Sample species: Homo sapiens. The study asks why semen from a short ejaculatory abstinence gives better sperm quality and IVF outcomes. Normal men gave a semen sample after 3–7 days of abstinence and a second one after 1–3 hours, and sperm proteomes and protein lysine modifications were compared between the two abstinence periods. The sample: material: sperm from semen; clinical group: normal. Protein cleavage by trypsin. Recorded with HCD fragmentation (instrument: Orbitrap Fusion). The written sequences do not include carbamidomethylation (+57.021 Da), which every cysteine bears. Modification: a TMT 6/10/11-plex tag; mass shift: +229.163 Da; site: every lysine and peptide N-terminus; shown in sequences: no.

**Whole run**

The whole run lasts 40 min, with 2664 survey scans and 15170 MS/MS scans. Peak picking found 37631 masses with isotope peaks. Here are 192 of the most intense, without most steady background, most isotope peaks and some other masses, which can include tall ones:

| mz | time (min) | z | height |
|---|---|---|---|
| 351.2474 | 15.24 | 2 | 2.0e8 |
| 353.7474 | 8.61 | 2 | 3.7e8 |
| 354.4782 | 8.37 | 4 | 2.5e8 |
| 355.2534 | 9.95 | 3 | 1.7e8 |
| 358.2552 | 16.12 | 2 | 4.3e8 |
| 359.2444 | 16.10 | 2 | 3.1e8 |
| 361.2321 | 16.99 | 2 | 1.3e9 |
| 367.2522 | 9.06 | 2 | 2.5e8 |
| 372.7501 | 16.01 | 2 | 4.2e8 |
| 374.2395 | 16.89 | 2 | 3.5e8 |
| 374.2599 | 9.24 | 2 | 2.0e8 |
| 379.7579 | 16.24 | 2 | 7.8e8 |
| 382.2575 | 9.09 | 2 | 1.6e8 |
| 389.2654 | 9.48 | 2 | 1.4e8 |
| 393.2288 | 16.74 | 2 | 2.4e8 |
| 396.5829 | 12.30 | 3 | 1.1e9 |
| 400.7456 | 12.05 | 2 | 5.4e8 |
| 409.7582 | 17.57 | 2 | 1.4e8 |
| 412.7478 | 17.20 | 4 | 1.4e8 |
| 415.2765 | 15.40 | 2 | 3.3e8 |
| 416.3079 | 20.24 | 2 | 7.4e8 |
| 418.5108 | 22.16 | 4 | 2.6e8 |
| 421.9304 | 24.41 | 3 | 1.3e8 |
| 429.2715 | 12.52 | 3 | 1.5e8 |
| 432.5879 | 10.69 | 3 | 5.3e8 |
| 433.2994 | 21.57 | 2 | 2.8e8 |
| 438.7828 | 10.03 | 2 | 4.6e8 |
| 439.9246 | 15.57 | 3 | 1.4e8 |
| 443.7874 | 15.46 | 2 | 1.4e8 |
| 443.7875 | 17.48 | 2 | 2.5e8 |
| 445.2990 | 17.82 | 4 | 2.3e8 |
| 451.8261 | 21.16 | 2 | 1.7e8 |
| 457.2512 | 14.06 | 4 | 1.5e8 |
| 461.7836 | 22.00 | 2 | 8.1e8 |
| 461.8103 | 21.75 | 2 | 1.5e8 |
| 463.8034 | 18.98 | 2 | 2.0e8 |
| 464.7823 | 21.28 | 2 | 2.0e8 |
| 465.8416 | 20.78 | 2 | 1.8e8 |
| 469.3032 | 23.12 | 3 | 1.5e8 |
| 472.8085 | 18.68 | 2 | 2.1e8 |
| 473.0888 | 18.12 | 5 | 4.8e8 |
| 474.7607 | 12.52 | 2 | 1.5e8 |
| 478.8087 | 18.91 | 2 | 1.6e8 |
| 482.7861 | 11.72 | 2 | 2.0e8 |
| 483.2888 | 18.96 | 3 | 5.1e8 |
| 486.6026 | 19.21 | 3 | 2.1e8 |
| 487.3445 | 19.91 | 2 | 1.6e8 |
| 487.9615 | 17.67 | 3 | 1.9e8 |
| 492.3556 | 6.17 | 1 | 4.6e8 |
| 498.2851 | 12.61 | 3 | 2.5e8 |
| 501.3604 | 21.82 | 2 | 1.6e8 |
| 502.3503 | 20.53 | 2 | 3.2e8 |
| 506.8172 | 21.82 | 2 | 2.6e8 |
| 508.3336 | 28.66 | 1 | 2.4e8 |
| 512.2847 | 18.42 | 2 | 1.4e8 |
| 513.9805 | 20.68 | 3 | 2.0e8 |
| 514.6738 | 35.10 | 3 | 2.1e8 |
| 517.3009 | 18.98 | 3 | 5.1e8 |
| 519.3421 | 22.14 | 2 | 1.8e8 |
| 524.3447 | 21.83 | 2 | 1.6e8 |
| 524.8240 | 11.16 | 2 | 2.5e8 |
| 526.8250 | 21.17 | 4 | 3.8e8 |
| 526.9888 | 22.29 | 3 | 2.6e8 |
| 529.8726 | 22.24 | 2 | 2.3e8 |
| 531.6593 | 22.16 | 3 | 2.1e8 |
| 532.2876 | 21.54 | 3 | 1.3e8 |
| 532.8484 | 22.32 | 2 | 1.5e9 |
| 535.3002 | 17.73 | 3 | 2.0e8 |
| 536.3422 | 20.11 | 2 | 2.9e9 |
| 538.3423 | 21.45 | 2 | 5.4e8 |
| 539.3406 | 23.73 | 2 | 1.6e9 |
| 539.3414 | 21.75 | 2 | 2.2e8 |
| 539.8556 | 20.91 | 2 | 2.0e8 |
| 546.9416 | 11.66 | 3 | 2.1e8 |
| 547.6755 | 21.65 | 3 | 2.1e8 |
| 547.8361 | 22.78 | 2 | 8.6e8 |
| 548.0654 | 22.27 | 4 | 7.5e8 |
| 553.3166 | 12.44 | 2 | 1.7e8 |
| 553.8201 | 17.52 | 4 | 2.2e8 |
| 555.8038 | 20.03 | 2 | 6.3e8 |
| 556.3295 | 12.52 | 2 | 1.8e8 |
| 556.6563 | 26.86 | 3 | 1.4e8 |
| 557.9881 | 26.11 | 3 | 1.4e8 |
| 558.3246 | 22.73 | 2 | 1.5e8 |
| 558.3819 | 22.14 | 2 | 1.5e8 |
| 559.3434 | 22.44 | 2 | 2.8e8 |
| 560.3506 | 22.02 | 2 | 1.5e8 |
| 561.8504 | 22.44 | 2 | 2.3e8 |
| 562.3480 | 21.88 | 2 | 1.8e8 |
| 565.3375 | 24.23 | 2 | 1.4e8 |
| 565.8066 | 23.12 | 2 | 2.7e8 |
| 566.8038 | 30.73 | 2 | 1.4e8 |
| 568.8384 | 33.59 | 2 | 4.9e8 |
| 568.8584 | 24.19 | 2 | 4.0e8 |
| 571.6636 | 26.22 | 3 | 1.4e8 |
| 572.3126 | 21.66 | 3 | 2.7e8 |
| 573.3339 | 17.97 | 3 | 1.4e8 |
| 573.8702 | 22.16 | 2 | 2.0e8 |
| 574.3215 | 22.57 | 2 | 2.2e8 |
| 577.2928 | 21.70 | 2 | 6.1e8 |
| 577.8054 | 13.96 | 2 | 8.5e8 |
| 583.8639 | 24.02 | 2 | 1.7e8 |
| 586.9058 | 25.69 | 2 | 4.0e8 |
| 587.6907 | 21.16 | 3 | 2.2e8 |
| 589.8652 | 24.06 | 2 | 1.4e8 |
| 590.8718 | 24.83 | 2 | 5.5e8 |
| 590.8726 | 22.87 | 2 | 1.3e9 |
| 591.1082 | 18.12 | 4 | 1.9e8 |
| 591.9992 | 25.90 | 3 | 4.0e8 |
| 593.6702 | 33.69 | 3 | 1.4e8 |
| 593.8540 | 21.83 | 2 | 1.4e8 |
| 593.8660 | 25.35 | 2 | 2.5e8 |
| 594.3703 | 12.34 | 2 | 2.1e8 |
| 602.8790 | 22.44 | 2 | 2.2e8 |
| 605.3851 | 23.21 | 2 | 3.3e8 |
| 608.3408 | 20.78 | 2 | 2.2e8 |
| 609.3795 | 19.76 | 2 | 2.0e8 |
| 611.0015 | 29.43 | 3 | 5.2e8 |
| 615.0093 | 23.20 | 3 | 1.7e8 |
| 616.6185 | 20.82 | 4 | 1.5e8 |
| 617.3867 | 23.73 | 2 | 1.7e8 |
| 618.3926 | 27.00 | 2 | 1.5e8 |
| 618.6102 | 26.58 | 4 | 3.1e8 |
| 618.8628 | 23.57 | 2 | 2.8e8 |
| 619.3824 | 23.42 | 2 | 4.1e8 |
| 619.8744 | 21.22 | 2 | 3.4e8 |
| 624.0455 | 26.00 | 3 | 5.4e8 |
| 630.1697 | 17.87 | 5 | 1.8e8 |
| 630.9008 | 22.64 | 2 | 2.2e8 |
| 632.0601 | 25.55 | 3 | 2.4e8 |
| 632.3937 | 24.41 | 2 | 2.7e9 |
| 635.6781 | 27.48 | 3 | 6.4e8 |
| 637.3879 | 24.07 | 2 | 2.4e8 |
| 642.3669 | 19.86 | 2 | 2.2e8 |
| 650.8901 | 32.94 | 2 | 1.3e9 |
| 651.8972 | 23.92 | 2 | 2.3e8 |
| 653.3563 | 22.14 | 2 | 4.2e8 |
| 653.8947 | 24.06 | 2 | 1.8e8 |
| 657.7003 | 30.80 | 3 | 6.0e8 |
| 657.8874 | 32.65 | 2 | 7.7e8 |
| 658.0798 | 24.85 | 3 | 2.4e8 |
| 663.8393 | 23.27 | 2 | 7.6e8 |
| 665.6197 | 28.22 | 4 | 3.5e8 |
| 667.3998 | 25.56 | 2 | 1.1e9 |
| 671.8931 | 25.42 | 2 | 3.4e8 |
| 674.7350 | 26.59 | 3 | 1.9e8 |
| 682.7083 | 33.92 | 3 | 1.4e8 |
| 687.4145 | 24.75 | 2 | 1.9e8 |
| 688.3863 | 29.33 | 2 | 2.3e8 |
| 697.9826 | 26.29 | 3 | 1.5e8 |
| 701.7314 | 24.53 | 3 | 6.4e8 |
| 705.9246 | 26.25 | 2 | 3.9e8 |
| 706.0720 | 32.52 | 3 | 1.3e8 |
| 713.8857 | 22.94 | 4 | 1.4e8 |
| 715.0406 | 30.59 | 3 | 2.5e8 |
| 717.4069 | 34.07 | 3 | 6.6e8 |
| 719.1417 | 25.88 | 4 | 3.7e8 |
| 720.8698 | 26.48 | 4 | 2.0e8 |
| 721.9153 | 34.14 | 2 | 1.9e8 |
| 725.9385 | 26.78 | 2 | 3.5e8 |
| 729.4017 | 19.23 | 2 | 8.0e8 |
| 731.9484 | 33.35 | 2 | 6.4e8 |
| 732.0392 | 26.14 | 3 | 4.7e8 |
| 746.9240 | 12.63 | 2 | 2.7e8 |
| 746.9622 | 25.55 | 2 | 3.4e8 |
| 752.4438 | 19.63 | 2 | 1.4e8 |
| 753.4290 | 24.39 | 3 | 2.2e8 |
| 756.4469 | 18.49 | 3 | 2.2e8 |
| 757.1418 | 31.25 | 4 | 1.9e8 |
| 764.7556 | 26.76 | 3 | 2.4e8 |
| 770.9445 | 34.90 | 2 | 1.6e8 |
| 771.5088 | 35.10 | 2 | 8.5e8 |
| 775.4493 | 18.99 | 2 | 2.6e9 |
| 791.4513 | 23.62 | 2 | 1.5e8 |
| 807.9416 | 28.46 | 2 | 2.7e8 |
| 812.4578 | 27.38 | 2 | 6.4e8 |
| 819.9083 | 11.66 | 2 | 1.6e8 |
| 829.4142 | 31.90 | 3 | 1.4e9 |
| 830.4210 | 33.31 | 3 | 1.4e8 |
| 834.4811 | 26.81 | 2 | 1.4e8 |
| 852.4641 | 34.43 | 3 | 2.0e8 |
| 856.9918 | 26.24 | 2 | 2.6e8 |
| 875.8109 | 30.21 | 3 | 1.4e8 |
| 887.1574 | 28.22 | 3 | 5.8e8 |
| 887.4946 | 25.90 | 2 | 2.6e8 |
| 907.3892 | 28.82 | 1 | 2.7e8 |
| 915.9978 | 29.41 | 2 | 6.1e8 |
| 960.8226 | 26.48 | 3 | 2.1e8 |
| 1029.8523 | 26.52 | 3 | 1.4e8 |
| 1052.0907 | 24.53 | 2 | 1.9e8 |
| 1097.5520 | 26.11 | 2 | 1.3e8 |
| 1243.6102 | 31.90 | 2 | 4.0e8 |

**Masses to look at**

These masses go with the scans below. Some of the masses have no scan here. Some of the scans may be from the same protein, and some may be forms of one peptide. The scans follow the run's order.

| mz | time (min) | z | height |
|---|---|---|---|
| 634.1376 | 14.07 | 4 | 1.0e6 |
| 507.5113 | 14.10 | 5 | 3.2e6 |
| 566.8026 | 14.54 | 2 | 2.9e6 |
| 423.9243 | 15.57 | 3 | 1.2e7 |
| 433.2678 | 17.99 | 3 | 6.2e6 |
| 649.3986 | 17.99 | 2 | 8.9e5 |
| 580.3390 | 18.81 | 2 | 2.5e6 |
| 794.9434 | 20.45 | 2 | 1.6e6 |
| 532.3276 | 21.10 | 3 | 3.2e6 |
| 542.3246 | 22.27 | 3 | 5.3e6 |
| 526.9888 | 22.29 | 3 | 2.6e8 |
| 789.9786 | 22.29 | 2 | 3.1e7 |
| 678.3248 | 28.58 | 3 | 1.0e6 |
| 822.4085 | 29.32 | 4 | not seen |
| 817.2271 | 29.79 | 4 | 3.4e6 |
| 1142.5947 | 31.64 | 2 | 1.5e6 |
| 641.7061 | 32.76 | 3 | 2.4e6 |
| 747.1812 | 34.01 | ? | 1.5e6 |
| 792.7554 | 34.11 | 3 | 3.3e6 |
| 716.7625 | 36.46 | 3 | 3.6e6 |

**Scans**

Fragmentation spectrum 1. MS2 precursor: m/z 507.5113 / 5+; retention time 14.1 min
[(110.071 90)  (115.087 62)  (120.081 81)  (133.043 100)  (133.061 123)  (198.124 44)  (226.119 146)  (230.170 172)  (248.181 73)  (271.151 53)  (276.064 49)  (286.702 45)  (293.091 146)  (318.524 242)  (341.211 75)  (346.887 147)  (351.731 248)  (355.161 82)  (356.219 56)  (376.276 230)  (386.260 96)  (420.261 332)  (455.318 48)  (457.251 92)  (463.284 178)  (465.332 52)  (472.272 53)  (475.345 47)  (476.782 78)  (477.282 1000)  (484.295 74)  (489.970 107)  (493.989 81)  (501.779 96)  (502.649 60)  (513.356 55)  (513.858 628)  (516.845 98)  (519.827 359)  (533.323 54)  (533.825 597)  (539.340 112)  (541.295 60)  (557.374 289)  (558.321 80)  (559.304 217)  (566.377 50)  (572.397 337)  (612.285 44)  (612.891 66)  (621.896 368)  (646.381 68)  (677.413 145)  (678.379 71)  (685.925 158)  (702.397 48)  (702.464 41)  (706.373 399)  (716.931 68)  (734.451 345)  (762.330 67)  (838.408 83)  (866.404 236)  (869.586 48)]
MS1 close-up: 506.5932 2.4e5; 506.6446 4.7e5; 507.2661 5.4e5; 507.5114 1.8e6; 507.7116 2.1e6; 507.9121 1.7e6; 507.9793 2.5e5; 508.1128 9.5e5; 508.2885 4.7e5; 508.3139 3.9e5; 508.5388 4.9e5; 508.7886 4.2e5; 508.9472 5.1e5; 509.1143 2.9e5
Proposed peptide: KDHNIPQESPKPVK (secure)
Source protein: Isoform 2 of Myosin-10 (MYH10, P35580-2) (or a close relative)
Fragment ions: 110.071 immonium H; 198.124 internal-PQ-CO; 226.119 internal-PQ; 230.170 whole tag; 286.702 y3^2; 318.524 b4^3; 351.731 b2^2; 355.161 internal-PQE; 356.219 b5^3; 376.276 y1; 420.261 b3^2; 455.318 internal-PK; 465.332 y4^2; 475.345 y2; 477.282 b4^2; 489.970 y9^3; 513.858 y5^2; 533.825 b5^2; 557.374 y6^2; 572.397 y3; 612.891 y7-H2O^2; 621.896 y7^2; 646.381 b7^2; 677.413 y8-NH3^2; 685.925 y8^2; 734.451 y9^2

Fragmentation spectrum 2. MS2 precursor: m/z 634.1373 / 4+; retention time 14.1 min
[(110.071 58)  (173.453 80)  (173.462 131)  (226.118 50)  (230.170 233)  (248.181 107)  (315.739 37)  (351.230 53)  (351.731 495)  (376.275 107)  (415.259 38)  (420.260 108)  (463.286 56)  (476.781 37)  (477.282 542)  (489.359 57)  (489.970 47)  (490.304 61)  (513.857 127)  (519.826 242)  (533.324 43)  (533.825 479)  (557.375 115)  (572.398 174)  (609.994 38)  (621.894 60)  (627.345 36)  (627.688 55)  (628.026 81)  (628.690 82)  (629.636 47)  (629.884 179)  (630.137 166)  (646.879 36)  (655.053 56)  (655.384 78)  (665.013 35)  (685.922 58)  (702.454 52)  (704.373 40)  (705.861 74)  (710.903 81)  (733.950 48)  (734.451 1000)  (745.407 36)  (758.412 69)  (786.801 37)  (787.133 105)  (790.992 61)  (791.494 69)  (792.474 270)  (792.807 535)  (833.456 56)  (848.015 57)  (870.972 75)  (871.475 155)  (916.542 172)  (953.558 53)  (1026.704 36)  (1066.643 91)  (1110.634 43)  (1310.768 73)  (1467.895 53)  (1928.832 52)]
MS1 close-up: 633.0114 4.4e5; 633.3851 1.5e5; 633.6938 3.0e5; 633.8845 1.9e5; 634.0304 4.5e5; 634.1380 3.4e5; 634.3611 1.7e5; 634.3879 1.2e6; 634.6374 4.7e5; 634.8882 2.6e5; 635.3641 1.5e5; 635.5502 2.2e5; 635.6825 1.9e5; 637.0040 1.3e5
The same neutral mass as scan 1, at another charge and at about the same time. Shared peaks include that scan's y1, y3, y5^2, y6^2, y7^2, y8^2, y9^2 and y9^3.
Proposed peptide: KDHNIPQESPKPVK (secure)
Source protein: Isoform 2 of Myosin-10 (MYH10, P35580-2) (or a close relative)
Fragment ions: 110.071 immonium H; 226.118 internal-PQ; 230.170 whole tag; 351.731 b2^2; 376.275 y1; 420.260 b3^2; 477.282 b4^2; 489.970 y9^3; 490.304 y9^3+i; 513.857 y5^2; 533.825 b5^2; 557.375 y6^2; 572.398 y3; 621.894 y7^2; 629.636 p-H2O^4; 629.884 p-NH3^4; 630.137 p-NH3^4+i; 685.922 y8^2; 702.454 b2; 710.903 b8^2; 734.451 y9^2; 745.407 b9-H2O^2; 790.992 y10^2; 791.494 y10^2+i; 848.015 y11^2; 916.542 y12^2; 953.558 b4; 1026.704 y5; 1066.643 b5; 1467.895 y9

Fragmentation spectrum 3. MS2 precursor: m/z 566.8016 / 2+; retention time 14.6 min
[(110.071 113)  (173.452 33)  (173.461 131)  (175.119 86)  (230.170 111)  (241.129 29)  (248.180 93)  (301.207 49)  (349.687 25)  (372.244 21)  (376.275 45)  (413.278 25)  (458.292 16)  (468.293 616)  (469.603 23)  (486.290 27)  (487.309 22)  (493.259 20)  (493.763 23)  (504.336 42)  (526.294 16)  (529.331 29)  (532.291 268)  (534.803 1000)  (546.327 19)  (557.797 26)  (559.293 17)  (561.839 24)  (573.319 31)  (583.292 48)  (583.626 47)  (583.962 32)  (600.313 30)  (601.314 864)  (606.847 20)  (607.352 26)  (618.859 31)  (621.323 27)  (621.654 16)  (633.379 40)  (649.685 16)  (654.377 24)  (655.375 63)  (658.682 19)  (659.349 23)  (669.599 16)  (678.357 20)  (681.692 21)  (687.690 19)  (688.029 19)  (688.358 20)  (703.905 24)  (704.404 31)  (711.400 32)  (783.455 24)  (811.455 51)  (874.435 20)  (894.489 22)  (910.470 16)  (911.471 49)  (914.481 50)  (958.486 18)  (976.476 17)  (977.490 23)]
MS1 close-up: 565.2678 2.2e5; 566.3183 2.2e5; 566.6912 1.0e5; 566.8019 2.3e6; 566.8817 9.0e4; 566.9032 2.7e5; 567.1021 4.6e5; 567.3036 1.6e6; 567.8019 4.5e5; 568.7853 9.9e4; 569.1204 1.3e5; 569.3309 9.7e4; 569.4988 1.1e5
Proposed peptide: AANDPLM(ox)R (secure)
Source protein: Cilia- and flagella-associated protein 206 (CFAP206, Q8IYR0)
Fragment ions: 175.119 y1; 230.170 whole tag; 301.207 b1; 372.244 b2; 458.292 a3; 468.293 y4-CH4SO; 486.290 b3; 532.291 y4; 534.803 p-CH4SO^2; 557.797 p-H2O^2; 573.319 a4; 601.314 b4; 783.455 a6; 811.455 b6; 894.489 b7-CH4SO; 958.486 b7

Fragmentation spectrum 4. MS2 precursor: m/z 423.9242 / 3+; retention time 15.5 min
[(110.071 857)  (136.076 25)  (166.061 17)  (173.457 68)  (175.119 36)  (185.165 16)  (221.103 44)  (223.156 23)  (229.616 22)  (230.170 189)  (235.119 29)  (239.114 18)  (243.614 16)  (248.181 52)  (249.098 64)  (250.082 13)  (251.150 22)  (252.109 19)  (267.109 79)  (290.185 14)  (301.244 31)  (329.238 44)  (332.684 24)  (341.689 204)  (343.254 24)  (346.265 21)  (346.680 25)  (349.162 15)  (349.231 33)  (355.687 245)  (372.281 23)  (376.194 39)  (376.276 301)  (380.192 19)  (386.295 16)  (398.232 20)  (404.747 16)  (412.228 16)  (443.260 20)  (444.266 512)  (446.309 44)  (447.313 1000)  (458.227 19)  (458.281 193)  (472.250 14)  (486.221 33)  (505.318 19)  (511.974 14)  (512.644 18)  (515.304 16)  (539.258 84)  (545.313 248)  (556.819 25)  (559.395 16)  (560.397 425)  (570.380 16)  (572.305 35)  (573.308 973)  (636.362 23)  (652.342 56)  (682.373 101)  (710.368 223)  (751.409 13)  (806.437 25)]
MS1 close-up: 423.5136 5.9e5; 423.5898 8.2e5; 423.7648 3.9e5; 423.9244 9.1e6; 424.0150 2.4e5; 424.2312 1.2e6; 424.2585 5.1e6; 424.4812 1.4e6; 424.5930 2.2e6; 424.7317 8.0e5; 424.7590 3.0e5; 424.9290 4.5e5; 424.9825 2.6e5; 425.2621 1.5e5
Proposed peptide: VDEHLAK (secure)
Source protein: Annexin A3 (ANXA3, P12429)
Fragment ions: 110.071 immonium H; 223.156 internal-HL-CO; 230.170 whole tag; 239.114 internal-EH-CO; 249.098 internal-EH-H2O; 251.150 internal-HL; 267.109 internal-EH; 301.244 a1; 329.238 b1; 346.680 b4-H2O^2; 349.231 y4^2; 355.687 b4^2; 376.276 y1; 380.192 internal-EHL; 404.747 y5-H2O^2; 412.228 b5^2; 444.266 b2; 447.313 y2; 545.313 a3; 560.397 y3; 573.308 b3; 682.373 a4; 710.368 b4
Looks chimeric with: LDPHNHVLYSNR (4+, m/z 424.23): 175.119 y1; 376.194 y3; 458.281 b2; 539.258 y4; 652.342 y5; 751.409 y6; 806.437 b5

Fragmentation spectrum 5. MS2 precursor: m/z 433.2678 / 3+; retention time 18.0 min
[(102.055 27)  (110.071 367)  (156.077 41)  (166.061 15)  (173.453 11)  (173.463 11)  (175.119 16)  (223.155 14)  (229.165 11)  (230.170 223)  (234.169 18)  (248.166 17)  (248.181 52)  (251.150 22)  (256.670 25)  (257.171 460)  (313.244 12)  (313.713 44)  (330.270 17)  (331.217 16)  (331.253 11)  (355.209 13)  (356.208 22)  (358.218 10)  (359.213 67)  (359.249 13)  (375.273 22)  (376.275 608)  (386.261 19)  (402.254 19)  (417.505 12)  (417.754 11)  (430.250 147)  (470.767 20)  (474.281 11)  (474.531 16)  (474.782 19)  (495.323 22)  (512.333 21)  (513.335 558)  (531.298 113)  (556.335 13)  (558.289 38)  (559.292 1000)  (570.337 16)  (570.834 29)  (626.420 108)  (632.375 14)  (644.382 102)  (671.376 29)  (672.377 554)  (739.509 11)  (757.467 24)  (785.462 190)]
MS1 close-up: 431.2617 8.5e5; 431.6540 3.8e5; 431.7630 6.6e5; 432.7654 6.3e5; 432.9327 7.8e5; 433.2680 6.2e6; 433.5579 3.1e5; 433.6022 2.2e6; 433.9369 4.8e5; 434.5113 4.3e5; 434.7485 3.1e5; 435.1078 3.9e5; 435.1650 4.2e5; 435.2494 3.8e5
Proposed peptide: EAEILHK (secure)
Source protein: Receptor-interacting serine/threonine-protein kinase 2 (RIPK2, O43353)
Fragment ions: 102.055 immonium E; 110.071 immonium H; 223.155 internal-LH-CO; 230.170 whole tag; 251.150 internal-LH; 257.171 y2^2; 313.713 y3^2; 331.217 a1; 359.213 b1; 359.249 y1-NH3; 376.275 y1; 402.254 a2; 430.250 b2; 495.323 y2-H2O; 513.335 y2; 531.298 a3; 559.292 b3; 626.420 y3; 644.382 a4; 672.377 b4; 739.509 y4; 757.467 a5; 785.462 b5

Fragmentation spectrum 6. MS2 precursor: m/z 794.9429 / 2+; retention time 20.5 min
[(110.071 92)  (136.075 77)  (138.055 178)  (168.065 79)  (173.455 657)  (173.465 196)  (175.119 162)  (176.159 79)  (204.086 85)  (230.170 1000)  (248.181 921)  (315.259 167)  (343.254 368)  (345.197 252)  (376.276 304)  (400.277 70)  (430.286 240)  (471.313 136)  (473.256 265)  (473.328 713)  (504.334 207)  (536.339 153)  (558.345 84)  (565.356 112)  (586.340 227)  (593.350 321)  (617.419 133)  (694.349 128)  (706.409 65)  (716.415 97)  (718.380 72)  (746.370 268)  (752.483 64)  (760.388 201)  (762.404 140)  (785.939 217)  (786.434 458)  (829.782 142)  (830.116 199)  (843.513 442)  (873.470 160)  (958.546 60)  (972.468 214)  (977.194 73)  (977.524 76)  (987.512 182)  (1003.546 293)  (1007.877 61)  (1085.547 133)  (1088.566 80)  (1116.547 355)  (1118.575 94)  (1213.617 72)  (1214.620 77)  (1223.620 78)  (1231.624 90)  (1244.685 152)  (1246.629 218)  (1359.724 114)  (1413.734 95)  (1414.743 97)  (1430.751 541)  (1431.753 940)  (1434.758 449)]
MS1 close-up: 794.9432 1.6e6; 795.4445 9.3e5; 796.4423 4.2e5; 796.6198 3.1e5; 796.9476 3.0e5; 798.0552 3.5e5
Proposed peptide: IGACELNEPK (secure)
Source protein: ATP-dependent RNA helicase DHX29 (DHX29, Q7Z478)
Fragment ions: 230.170 whole tag; 315.259 a1; 343.254 b1; 376.276 y1; 400.277 b2; 471.313 b3; 473.328 y2; 716.415 y4; 760.388 b5; 785.939 p-H2O^2; 786.434 p-NH3^2; 873.470 b6; 958.546 y6; 987.512 b7; 1088.566 a8; 1116.547 b8; 1118.575 y7; 1213.617 b9; 1214.620 b9+i; 1246.629 y9

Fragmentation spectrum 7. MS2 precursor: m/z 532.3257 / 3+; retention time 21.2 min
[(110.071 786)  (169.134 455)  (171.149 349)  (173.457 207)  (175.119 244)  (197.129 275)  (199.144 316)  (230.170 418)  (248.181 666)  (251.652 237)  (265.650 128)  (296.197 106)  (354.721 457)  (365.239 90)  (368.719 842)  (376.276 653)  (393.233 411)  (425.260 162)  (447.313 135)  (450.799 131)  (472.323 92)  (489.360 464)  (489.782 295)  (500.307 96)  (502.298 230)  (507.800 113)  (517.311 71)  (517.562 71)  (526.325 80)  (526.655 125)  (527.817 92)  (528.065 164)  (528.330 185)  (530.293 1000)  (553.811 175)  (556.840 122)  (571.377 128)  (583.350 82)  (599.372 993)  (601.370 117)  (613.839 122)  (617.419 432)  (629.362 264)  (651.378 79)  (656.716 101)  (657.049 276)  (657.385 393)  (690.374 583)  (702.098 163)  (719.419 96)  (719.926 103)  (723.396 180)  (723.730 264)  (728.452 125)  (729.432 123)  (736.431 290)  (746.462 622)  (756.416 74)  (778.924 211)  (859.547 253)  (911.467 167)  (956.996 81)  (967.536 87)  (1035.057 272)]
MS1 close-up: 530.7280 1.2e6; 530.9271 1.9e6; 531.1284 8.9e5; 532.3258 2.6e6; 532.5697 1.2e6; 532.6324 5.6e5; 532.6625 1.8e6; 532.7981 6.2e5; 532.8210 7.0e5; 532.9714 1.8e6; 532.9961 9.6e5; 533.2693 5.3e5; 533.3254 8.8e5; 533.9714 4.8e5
Proposed peptide: QLGAHLEQLK (secure)
Source protein: Cilia- and flagella-associated protein 206 (CFAP206, Q8IYR0)
Fragment ions: 110.071 immonium H; 230.170 whole tag; 368.719 b5^2; 376.276 y1; 425.260 b6^2; 489.360 y2; 489.782 b7^2; 526.325 p-H2O^3; 526.655 p-NH3^3; 528.330 b3; 553.811 b8^2; 571.377 a4; 599.372 b4; 617.419 y3; 728.452 y4-H2O; 729.432 y4-NH3; 736.431 b5; 746.462 y4; 859.547 y5

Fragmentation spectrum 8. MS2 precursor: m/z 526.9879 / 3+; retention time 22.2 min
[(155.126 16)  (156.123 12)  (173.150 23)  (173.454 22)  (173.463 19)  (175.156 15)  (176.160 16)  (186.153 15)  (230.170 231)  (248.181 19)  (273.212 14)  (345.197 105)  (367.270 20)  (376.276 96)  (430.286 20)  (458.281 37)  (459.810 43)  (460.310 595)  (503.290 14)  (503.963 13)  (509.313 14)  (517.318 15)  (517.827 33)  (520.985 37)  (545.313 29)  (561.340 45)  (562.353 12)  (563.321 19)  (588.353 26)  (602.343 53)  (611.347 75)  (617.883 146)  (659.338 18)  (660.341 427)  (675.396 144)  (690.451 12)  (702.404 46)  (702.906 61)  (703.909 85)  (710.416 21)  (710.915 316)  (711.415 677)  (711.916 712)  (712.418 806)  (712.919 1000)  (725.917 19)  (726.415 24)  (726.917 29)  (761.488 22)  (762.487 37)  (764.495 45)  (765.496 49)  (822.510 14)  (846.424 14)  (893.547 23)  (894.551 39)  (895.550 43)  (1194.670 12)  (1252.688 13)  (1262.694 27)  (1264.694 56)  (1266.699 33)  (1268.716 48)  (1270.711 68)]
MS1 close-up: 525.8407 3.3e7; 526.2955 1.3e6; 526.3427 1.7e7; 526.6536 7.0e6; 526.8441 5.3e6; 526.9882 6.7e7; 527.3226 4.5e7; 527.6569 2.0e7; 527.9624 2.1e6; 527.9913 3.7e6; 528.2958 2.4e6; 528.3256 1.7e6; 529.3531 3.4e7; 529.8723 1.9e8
Proposed peptide: DLSDWKK (secure)
Source protein: Lysozyme-like protein 2 (LYZL2, Q7Z4W2)
Fragment ions: 230.170 whole tag; 345.197 b1; 367.270 y2^2; 376.276 y1; 430.286 a2; 458.281 b2; 460.310 y3^2; 509.313 y4-NH3^2; 517.318 a3; 517.827 y4^2; 520.985 p-H2O^3; 545.313 b3; 561.340 y5^2; 602.343 b6^2; 617.883 y6^2; 660.341 b4; 846.424 b5

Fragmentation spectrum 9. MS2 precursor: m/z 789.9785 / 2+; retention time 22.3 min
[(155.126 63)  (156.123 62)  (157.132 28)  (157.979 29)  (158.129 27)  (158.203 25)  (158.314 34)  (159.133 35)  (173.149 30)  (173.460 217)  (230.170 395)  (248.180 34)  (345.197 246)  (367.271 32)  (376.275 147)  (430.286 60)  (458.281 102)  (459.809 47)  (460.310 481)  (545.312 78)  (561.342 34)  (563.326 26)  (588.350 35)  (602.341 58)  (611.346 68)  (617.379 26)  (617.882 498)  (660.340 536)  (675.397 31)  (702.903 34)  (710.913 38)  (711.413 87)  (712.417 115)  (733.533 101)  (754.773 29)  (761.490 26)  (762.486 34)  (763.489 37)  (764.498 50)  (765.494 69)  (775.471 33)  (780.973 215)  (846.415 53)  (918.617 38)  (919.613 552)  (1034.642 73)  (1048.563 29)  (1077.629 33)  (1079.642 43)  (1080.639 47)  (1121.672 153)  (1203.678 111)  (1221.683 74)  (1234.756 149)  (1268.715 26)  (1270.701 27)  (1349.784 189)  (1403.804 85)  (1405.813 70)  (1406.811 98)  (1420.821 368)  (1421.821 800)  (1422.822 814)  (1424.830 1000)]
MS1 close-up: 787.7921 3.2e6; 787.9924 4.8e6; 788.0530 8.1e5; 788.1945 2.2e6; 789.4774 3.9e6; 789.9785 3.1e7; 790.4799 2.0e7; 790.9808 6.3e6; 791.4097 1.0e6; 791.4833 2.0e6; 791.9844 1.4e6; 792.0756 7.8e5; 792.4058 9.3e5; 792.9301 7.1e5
Same neutral mass as scan 8, in a different charge state and at about the same time. The peaks in common include that scan's b2, b3, b4, b5, b6^2, y1, y5^2 and y6^2.
Proposed peptide: DLSDWKK (secure)
Source protein: Lysozyme-like protein 2 (LYZL2, Q7Z4W2)
Fragment ions: 230.170 whole tag; 345.197 b1; 376.275 y1; 430.286 a2; 458.281 b2; 545.312 b3; 561.342 y5^2; 602.341 b6^2; 617.882 y6^2; 660.340 b4; 733.533 y2; 780.973 p-H2O^2; 846.415 b5; 919.613 y3; 1034.642 y4; 1121.672 y5; 1203.678 b6; 1234.756 y6

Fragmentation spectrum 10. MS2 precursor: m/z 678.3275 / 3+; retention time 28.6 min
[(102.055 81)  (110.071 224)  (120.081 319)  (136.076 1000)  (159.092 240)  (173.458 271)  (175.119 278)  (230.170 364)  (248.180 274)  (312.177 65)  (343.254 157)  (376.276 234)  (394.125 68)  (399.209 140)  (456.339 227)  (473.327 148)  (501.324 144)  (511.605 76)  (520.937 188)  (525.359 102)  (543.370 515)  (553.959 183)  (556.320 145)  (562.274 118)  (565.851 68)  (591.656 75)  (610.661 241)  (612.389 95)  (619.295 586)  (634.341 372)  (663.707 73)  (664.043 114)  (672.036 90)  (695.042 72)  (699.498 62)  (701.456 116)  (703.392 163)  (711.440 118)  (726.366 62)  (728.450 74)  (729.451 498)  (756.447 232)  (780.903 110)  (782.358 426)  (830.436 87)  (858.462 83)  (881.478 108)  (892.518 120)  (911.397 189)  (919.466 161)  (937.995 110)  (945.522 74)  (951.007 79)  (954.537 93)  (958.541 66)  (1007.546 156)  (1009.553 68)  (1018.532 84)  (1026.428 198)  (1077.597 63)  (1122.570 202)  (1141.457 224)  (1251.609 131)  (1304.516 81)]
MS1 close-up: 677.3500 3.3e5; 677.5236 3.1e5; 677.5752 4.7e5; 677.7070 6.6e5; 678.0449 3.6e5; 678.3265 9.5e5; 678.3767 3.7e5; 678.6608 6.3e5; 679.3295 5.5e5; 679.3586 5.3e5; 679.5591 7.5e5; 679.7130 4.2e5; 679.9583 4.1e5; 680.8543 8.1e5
Proposed peptide: LISWYDN(deam)EYGYSHR (secure)
Source protein: Glyceraldehyde-3-phosphate dehydrogenase, testis-specific (GAPDHS, O14556)
Fragment ions: 102.055 immonium E; 110.071 immonium H; 136.076 immonium Y; 159.092 immonium W; 175.119 y1; 230.170 whole tag; 312.177 y2; 343.254 b1; 394.125 internal-YDN(deam); 399.209 y3; 456.339 b2; 525.359 b3-H2O; 543.370 b3; 562.274 y4; 619.295 y5; 701.456 a4; 711.440 b4-H2O; 729.451 b4; 782.358 y6; 892.518 b5; 911.397 y7; 1007.546 b6; 1026.428 y8; 1122.570 b7; 1141.457 y9; 1251.609 b8; 1304.516 y10

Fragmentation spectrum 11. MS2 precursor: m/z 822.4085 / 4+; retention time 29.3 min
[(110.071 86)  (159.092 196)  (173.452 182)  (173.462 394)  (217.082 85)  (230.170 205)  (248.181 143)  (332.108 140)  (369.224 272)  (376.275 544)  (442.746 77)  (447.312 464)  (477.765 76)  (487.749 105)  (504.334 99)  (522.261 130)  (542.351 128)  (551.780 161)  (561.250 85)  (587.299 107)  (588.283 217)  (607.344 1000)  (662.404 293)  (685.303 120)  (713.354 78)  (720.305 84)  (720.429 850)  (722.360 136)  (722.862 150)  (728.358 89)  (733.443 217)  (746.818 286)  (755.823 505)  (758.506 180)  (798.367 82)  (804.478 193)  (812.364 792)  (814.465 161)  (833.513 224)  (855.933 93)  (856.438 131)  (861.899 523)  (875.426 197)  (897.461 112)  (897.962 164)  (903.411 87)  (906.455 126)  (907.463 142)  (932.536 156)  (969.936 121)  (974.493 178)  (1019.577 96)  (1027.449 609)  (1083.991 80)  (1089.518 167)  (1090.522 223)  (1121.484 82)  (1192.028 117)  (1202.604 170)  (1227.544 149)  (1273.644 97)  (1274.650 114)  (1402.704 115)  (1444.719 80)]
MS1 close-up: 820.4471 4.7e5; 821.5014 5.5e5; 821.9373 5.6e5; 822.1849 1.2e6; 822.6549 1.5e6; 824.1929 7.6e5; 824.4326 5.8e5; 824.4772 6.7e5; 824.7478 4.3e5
Proposed peptide: EN(deam)NHCHVACSALVTDDLTDAIICAK (uncertain); else ENN(deam)HCHVACSALVTDDLTDAIICAK (uncertain)
Localization is not certain.
Source protein: Lysozyme-like protein 2 (LYZL2, Q7Z4W2)
Fragment ions, taking the likeliest candidate: 110.071 immonium H; 217.082 internal-TD; 230.170 whole tag; 332.108 internal-TDD; 376.275 y1; 447.312 y2; 561.250 b7^2; 588.283 b3; 607.344 y3; 685.303 b16^3; 720.305 b10^2; 720.429 y4; 746.818 b11-H2O^2; 755.823 b11^2; 812.364 b12^2; 833.513 y5; 861.899 b13^2; 903.411 b14-H2O^2; 969.936 b15^2; 1019.577 y7; 1027.449 b16^2; 1083.991 b17^2; 1192.028 b19^2; 1227.544 b20^2

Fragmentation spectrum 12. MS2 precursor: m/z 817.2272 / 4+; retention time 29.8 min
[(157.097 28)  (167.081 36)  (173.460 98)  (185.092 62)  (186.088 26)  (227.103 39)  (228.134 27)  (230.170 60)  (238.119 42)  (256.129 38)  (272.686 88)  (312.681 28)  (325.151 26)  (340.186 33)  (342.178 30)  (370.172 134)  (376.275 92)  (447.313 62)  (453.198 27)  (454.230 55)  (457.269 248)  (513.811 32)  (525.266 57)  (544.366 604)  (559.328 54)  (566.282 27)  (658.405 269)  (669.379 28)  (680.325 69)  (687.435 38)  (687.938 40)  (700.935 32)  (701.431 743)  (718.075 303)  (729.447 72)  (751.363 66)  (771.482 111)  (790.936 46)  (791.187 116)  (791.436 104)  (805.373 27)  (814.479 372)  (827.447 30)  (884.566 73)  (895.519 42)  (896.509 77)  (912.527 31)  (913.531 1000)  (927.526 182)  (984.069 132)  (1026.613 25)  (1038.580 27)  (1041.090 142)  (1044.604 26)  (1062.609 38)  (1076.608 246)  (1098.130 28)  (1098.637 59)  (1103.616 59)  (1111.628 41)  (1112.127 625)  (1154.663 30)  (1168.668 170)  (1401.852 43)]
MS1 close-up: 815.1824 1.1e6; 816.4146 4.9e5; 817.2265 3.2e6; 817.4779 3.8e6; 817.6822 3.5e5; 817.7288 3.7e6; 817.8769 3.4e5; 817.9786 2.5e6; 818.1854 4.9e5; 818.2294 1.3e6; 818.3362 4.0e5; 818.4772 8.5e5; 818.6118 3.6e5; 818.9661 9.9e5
Proposed peptide: none found

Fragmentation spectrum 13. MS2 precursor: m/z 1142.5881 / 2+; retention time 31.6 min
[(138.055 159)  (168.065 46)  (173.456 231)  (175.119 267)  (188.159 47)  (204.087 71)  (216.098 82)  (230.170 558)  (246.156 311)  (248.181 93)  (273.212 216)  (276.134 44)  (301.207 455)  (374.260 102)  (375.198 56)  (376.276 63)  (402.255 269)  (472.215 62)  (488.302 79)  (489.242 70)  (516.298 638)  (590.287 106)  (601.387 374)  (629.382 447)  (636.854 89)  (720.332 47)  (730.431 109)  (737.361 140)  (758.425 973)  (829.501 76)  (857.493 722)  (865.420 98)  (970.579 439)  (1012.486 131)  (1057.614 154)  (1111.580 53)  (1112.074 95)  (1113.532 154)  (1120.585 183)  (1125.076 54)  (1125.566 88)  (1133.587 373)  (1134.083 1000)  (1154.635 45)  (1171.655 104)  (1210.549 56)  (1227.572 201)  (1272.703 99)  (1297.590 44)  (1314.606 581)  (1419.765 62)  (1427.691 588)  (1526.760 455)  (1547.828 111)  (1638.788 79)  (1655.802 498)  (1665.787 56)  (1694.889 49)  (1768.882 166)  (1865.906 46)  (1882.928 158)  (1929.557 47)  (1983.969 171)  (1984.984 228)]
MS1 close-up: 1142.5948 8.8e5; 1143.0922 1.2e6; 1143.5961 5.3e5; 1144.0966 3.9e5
Proposed peptide: ATNIEVLSNTFQFTNEAR (probable)
Source protein: Cold shock domain-containing protein E1 (CSDE1, O75534)
Fragment ions: 175.119 y1; 216.098 internal-TN; 230.170 whole tag; 246.156 y2; 273.212 a1; 276.134 internal-FQ; 301.207 b1; 374.260 a2; 375.198 y3; 402.255 b2; 472.215 y4-NH3; 488.302 a3; 489.242 y4; 516.298 b3; 590.287 y5; 601.387 a4; 629.382 b4; 720.332 y6-NH3; 730.431 a5; 737.361 y6; 758.425 b5; 829.501 a6; 857.493 b6; 865.420 y7; 970.579 b7; 1012.486 y8; 1057.614 b8; 1113.532 y9; 1133.587 p-H2O^2; 1134.083 p-NH3^2; 1154.635 b9-NH3; 1171.655 b9; 1210.549 y10-NH3; 1227.572 y10; 1272.703 b10; 1297.590 y11-NH3; 1314.606 y11; 1419.765 b11; 1427.691 y12; 1526.760 y13; 1547.828 b12; 1638.788 y14-NH3; 1655.802 y14; 1694.889 b13; 1768.882 y15; 1865.906 y16-NH3; 1882.928 y16; 1983.969 y17; 1984.984 y17+i

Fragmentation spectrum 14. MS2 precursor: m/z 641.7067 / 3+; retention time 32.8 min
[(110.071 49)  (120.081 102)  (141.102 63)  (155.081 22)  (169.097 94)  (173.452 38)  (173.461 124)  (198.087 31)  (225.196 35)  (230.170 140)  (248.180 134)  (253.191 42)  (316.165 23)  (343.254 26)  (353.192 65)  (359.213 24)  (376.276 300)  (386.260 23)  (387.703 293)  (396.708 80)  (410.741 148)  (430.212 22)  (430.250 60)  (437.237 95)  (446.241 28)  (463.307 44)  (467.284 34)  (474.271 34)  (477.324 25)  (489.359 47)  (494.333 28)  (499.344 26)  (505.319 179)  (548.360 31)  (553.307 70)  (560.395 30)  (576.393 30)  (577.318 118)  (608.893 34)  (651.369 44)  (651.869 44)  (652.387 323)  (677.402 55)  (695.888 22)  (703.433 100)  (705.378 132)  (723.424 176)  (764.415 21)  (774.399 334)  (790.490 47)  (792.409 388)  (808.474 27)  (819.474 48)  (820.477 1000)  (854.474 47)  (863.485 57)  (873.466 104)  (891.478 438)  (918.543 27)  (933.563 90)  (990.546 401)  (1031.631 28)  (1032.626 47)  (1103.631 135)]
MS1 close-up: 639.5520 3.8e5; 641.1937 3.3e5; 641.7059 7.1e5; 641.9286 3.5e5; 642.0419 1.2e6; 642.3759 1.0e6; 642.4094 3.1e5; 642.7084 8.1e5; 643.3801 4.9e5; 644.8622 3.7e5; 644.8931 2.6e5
Proposed peptide: EAFQSVVLPAFEK (secure)
Source protein: Enhancer of mRNA-decapping protein 4 (EDC4, Q6P2E9)
Fragment ions: 120.081 immonium F; 141.102 internal-PA-CO; 169.097 internal-PA; 230.170 whole tag; 316.165 internal-PAF; 359.213 b1; 376.276 y1; 410.741 y5^2; 430.250 b2; 467.284 y6^2; 505.319 y2; 577.318 b3; 652.387 y3; 705.378 b4; 723.424 y4; 764.415 a5; 774.399 b5-H2O; 792.409 b5; 820.477 y5; 863.485 a6; 873.466 b6-H2O; 891.478 b6; 933.563 y6; 990.546 b7; 1032.626 y7; 1103.631 b8

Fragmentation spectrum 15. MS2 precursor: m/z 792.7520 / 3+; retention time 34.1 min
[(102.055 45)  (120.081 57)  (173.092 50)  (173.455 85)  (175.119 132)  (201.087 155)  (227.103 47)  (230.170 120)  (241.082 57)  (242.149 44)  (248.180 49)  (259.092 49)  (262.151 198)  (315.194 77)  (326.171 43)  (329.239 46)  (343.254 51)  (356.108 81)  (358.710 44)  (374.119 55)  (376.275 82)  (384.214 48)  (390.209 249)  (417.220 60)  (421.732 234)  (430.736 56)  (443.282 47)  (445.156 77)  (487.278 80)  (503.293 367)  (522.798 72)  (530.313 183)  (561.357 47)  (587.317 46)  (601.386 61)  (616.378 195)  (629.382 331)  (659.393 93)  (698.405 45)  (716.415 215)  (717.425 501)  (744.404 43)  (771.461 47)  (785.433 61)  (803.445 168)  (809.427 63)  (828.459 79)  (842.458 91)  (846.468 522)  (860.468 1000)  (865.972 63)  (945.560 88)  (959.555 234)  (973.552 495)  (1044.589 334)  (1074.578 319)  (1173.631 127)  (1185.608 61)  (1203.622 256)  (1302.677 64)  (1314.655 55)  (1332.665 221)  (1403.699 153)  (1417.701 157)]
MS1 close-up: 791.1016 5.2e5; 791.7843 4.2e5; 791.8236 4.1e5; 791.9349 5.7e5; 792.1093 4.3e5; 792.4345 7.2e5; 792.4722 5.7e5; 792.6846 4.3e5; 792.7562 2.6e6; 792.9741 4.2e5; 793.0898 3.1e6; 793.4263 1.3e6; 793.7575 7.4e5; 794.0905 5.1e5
Proposed peptide: VNSVSSGLAEEDLETLLQSR (secure)
Source protein: Citramalyl-CoA lyase, mitochondrial (CLYBL, Q8N0X4)
Fragment ions: 102.055 immonium E; 173.092 internal-AE-CO; 175.119 y1; 201.087 internal-AE; 230.170 whole tag; 241.082 internal-EE-H2O; 242.149 internal-LQ; 259.092 internal-EE; 262.151 y2; 329.239 b1; 356.108 internal-EED-H2O; 374.119 internal-EED; 390.209 y3; 443.282 b2; 445.156 internal-AEED; 503.293 y4; 530.313 b3; 601.386 a4; 616.378 y5; 629.382 b4; 698.405 b5-H2O; 716.415 b5; 717.425 y6; 785.433 b6-H2O; 803.445 b6; 828.459 y7-H2O; 842.458 b7-H2O; 846.468 y7; 860.468 b7; 945.560 a8; 959.555 y8; 973.552 b8; 1044.589 b9; 1074.578 y9; 1173.631 b10; 1185.608 y10-H2O; 1203.622 y10; 1302.677 b11; 1314.655 y11-H2O; 1332.665 y11; 1403.699 y12; 1417.701 b12

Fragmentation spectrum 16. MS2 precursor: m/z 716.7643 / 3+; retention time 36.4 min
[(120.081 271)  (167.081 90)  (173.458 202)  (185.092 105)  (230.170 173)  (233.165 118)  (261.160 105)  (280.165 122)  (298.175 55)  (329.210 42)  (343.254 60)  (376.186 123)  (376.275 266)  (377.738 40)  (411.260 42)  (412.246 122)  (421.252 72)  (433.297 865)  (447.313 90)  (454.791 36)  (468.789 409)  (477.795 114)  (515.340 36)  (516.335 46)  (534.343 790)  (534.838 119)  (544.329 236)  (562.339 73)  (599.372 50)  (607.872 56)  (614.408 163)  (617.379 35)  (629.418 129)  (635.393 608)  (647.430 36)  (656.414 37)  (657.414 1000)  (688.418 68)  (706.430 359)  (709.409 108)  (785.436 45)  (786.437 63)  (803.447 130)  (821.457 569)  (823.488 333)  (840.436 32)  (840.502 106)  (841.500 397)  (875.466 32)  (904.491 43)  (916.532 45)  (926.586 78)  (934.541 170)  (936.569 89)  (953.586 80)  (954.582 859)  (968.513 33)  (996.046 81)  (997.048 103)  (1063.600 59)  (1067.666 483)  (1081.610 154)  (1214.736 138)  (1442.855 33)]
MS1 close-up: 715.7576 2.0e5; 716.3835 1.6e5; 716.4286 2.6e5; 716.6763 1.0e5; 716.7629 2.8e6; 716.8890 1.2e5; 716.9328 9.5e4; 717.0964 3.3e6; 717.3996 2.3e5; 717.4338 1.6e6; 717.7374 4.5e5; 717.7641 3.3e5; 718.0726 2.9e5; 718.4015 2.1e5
Proposed peptide: ISNIPSLIFLDATTGK (secure)
Source protein: Nucleoredoxin (NXN, Q6DKJ4)
Fragment ions: 120.081 immonium F; 167.081 internal-PS-H2O; 185.092 internal-PS; 230.170 whole tag; 233.165 internal-IF-CO; 261.160 internal-IF; 280.165 internal-IPS-H2O; 298.175 internal-IPS; 343.254 b1; 376.186 internal-FLD; 376.275 y1; 411.260 internal-IPSL; 433.297 y2; 516.335 a3; 534.343 y3; 544.329 b3; 617.379 y4-H2O; 629.418 a4; 635.393 y4; 657.414 b4; 688.418 y5-H2O; 706.430 y5; 803.447 y6-H2O; 821.457 y6; 823.488 b6-H2O; 841.500 b6; 916.532 y7-H2O; 926.586 a7; 934.541 y7; 936.569 b7-H2O; 954.582 b7; 1063.600 y8-H2O; 1067.666 b8; 1081.610 y8; 1214.736 b9; 1442.855 b11
Looks chimeric with: ALTVPELTQQMFDAK (3+, m/z 717.40): 447.313 y2; 515.340 b3; 562.339 y3; 614.408 b4; 709.409 y4; 840.502 b6; 953.586 b7; 968.513 y6

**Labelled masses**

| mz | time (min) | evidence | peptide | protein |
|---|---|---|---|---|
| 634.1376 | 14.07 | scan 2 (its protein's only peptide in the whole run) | KDHNIPQESPKPVK | MYH10 (or a close relative) (rests on one peptide) |
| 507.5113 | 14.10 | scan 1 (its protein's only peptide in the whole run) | KDHNIPQESPKPVK | MYH10 (or a close relative) (rests on one peptide) |
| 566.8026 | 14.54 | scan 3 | AANDPLM(ox)R | CFAP206 |
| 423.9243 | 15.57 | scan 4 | VDEHLAK | ANXA3 |
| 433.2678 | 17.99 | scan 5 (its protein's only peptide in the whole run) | EAEILHK | RIPK2 (rests on one peptide) |
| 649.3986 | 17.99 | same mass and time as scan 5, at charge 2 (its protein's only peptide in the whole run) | EAEILHK | RIPK2 (rests on one peptide) |
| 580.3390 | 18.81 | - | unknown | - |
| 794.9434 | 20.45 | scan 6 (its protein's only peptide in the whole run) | IGACELNEPK | DHX29 (rests on one peptide) |
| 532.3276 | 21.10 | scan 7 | QLGAHLEQLK | CFAP206 |
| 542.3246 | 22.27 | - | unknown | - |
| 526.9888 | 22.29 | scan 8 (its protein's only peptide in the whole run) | DLSDWKK | LYZL2 (rests on one peptide) |
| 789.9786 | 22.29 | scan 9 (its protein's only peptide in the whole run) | DLSDWKK | LYZL2 (rests on one peptide) |
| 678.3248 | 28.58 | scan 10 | LISWYDN(deam)EYGYSHR | GAPDHS |
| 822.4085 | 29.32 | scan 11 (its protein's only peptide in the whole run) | EN(deam)NHCHVACSALVTDDLTDAIICAK (site uncertain) | LYZL2 (rests on one peptide) |
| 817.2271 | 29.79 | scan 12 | unknown | - |
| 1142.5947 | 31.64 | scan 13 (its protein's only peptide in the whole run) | ATNIEVLSNTFQFTNEAR | CSDE1 (rests on one peptide) |
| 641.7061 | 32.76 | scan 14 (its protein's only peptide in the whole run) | EAFQSVVLPAFEK | EDC4 (rests on one peptide) |
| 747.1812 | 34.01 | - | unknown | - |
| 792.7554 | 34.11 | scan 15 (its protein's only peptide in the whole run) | VNSVSSGLAEEDLETLLQSR | CLYBL (rests on one peptide) |
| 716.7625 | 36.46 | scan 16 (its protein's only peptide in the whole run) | ISNIPSLIFLDATTGK | NXN (rests on one peptide) |

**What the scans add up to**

- Scans 3 and 7: 2 peptides of Cilia- and flagella-associated protein 206 (CFAP206, Q8IYR0). These scans cover residues 247-254 and 296-305 of its 622 residues.
- Scans 8, 9 and 11: 2 peptides of Lysozyme-like protein 2 (LYZL2, Q7Z4W2). These scans cover residues 90-114 and 137-143 of its 148 residues.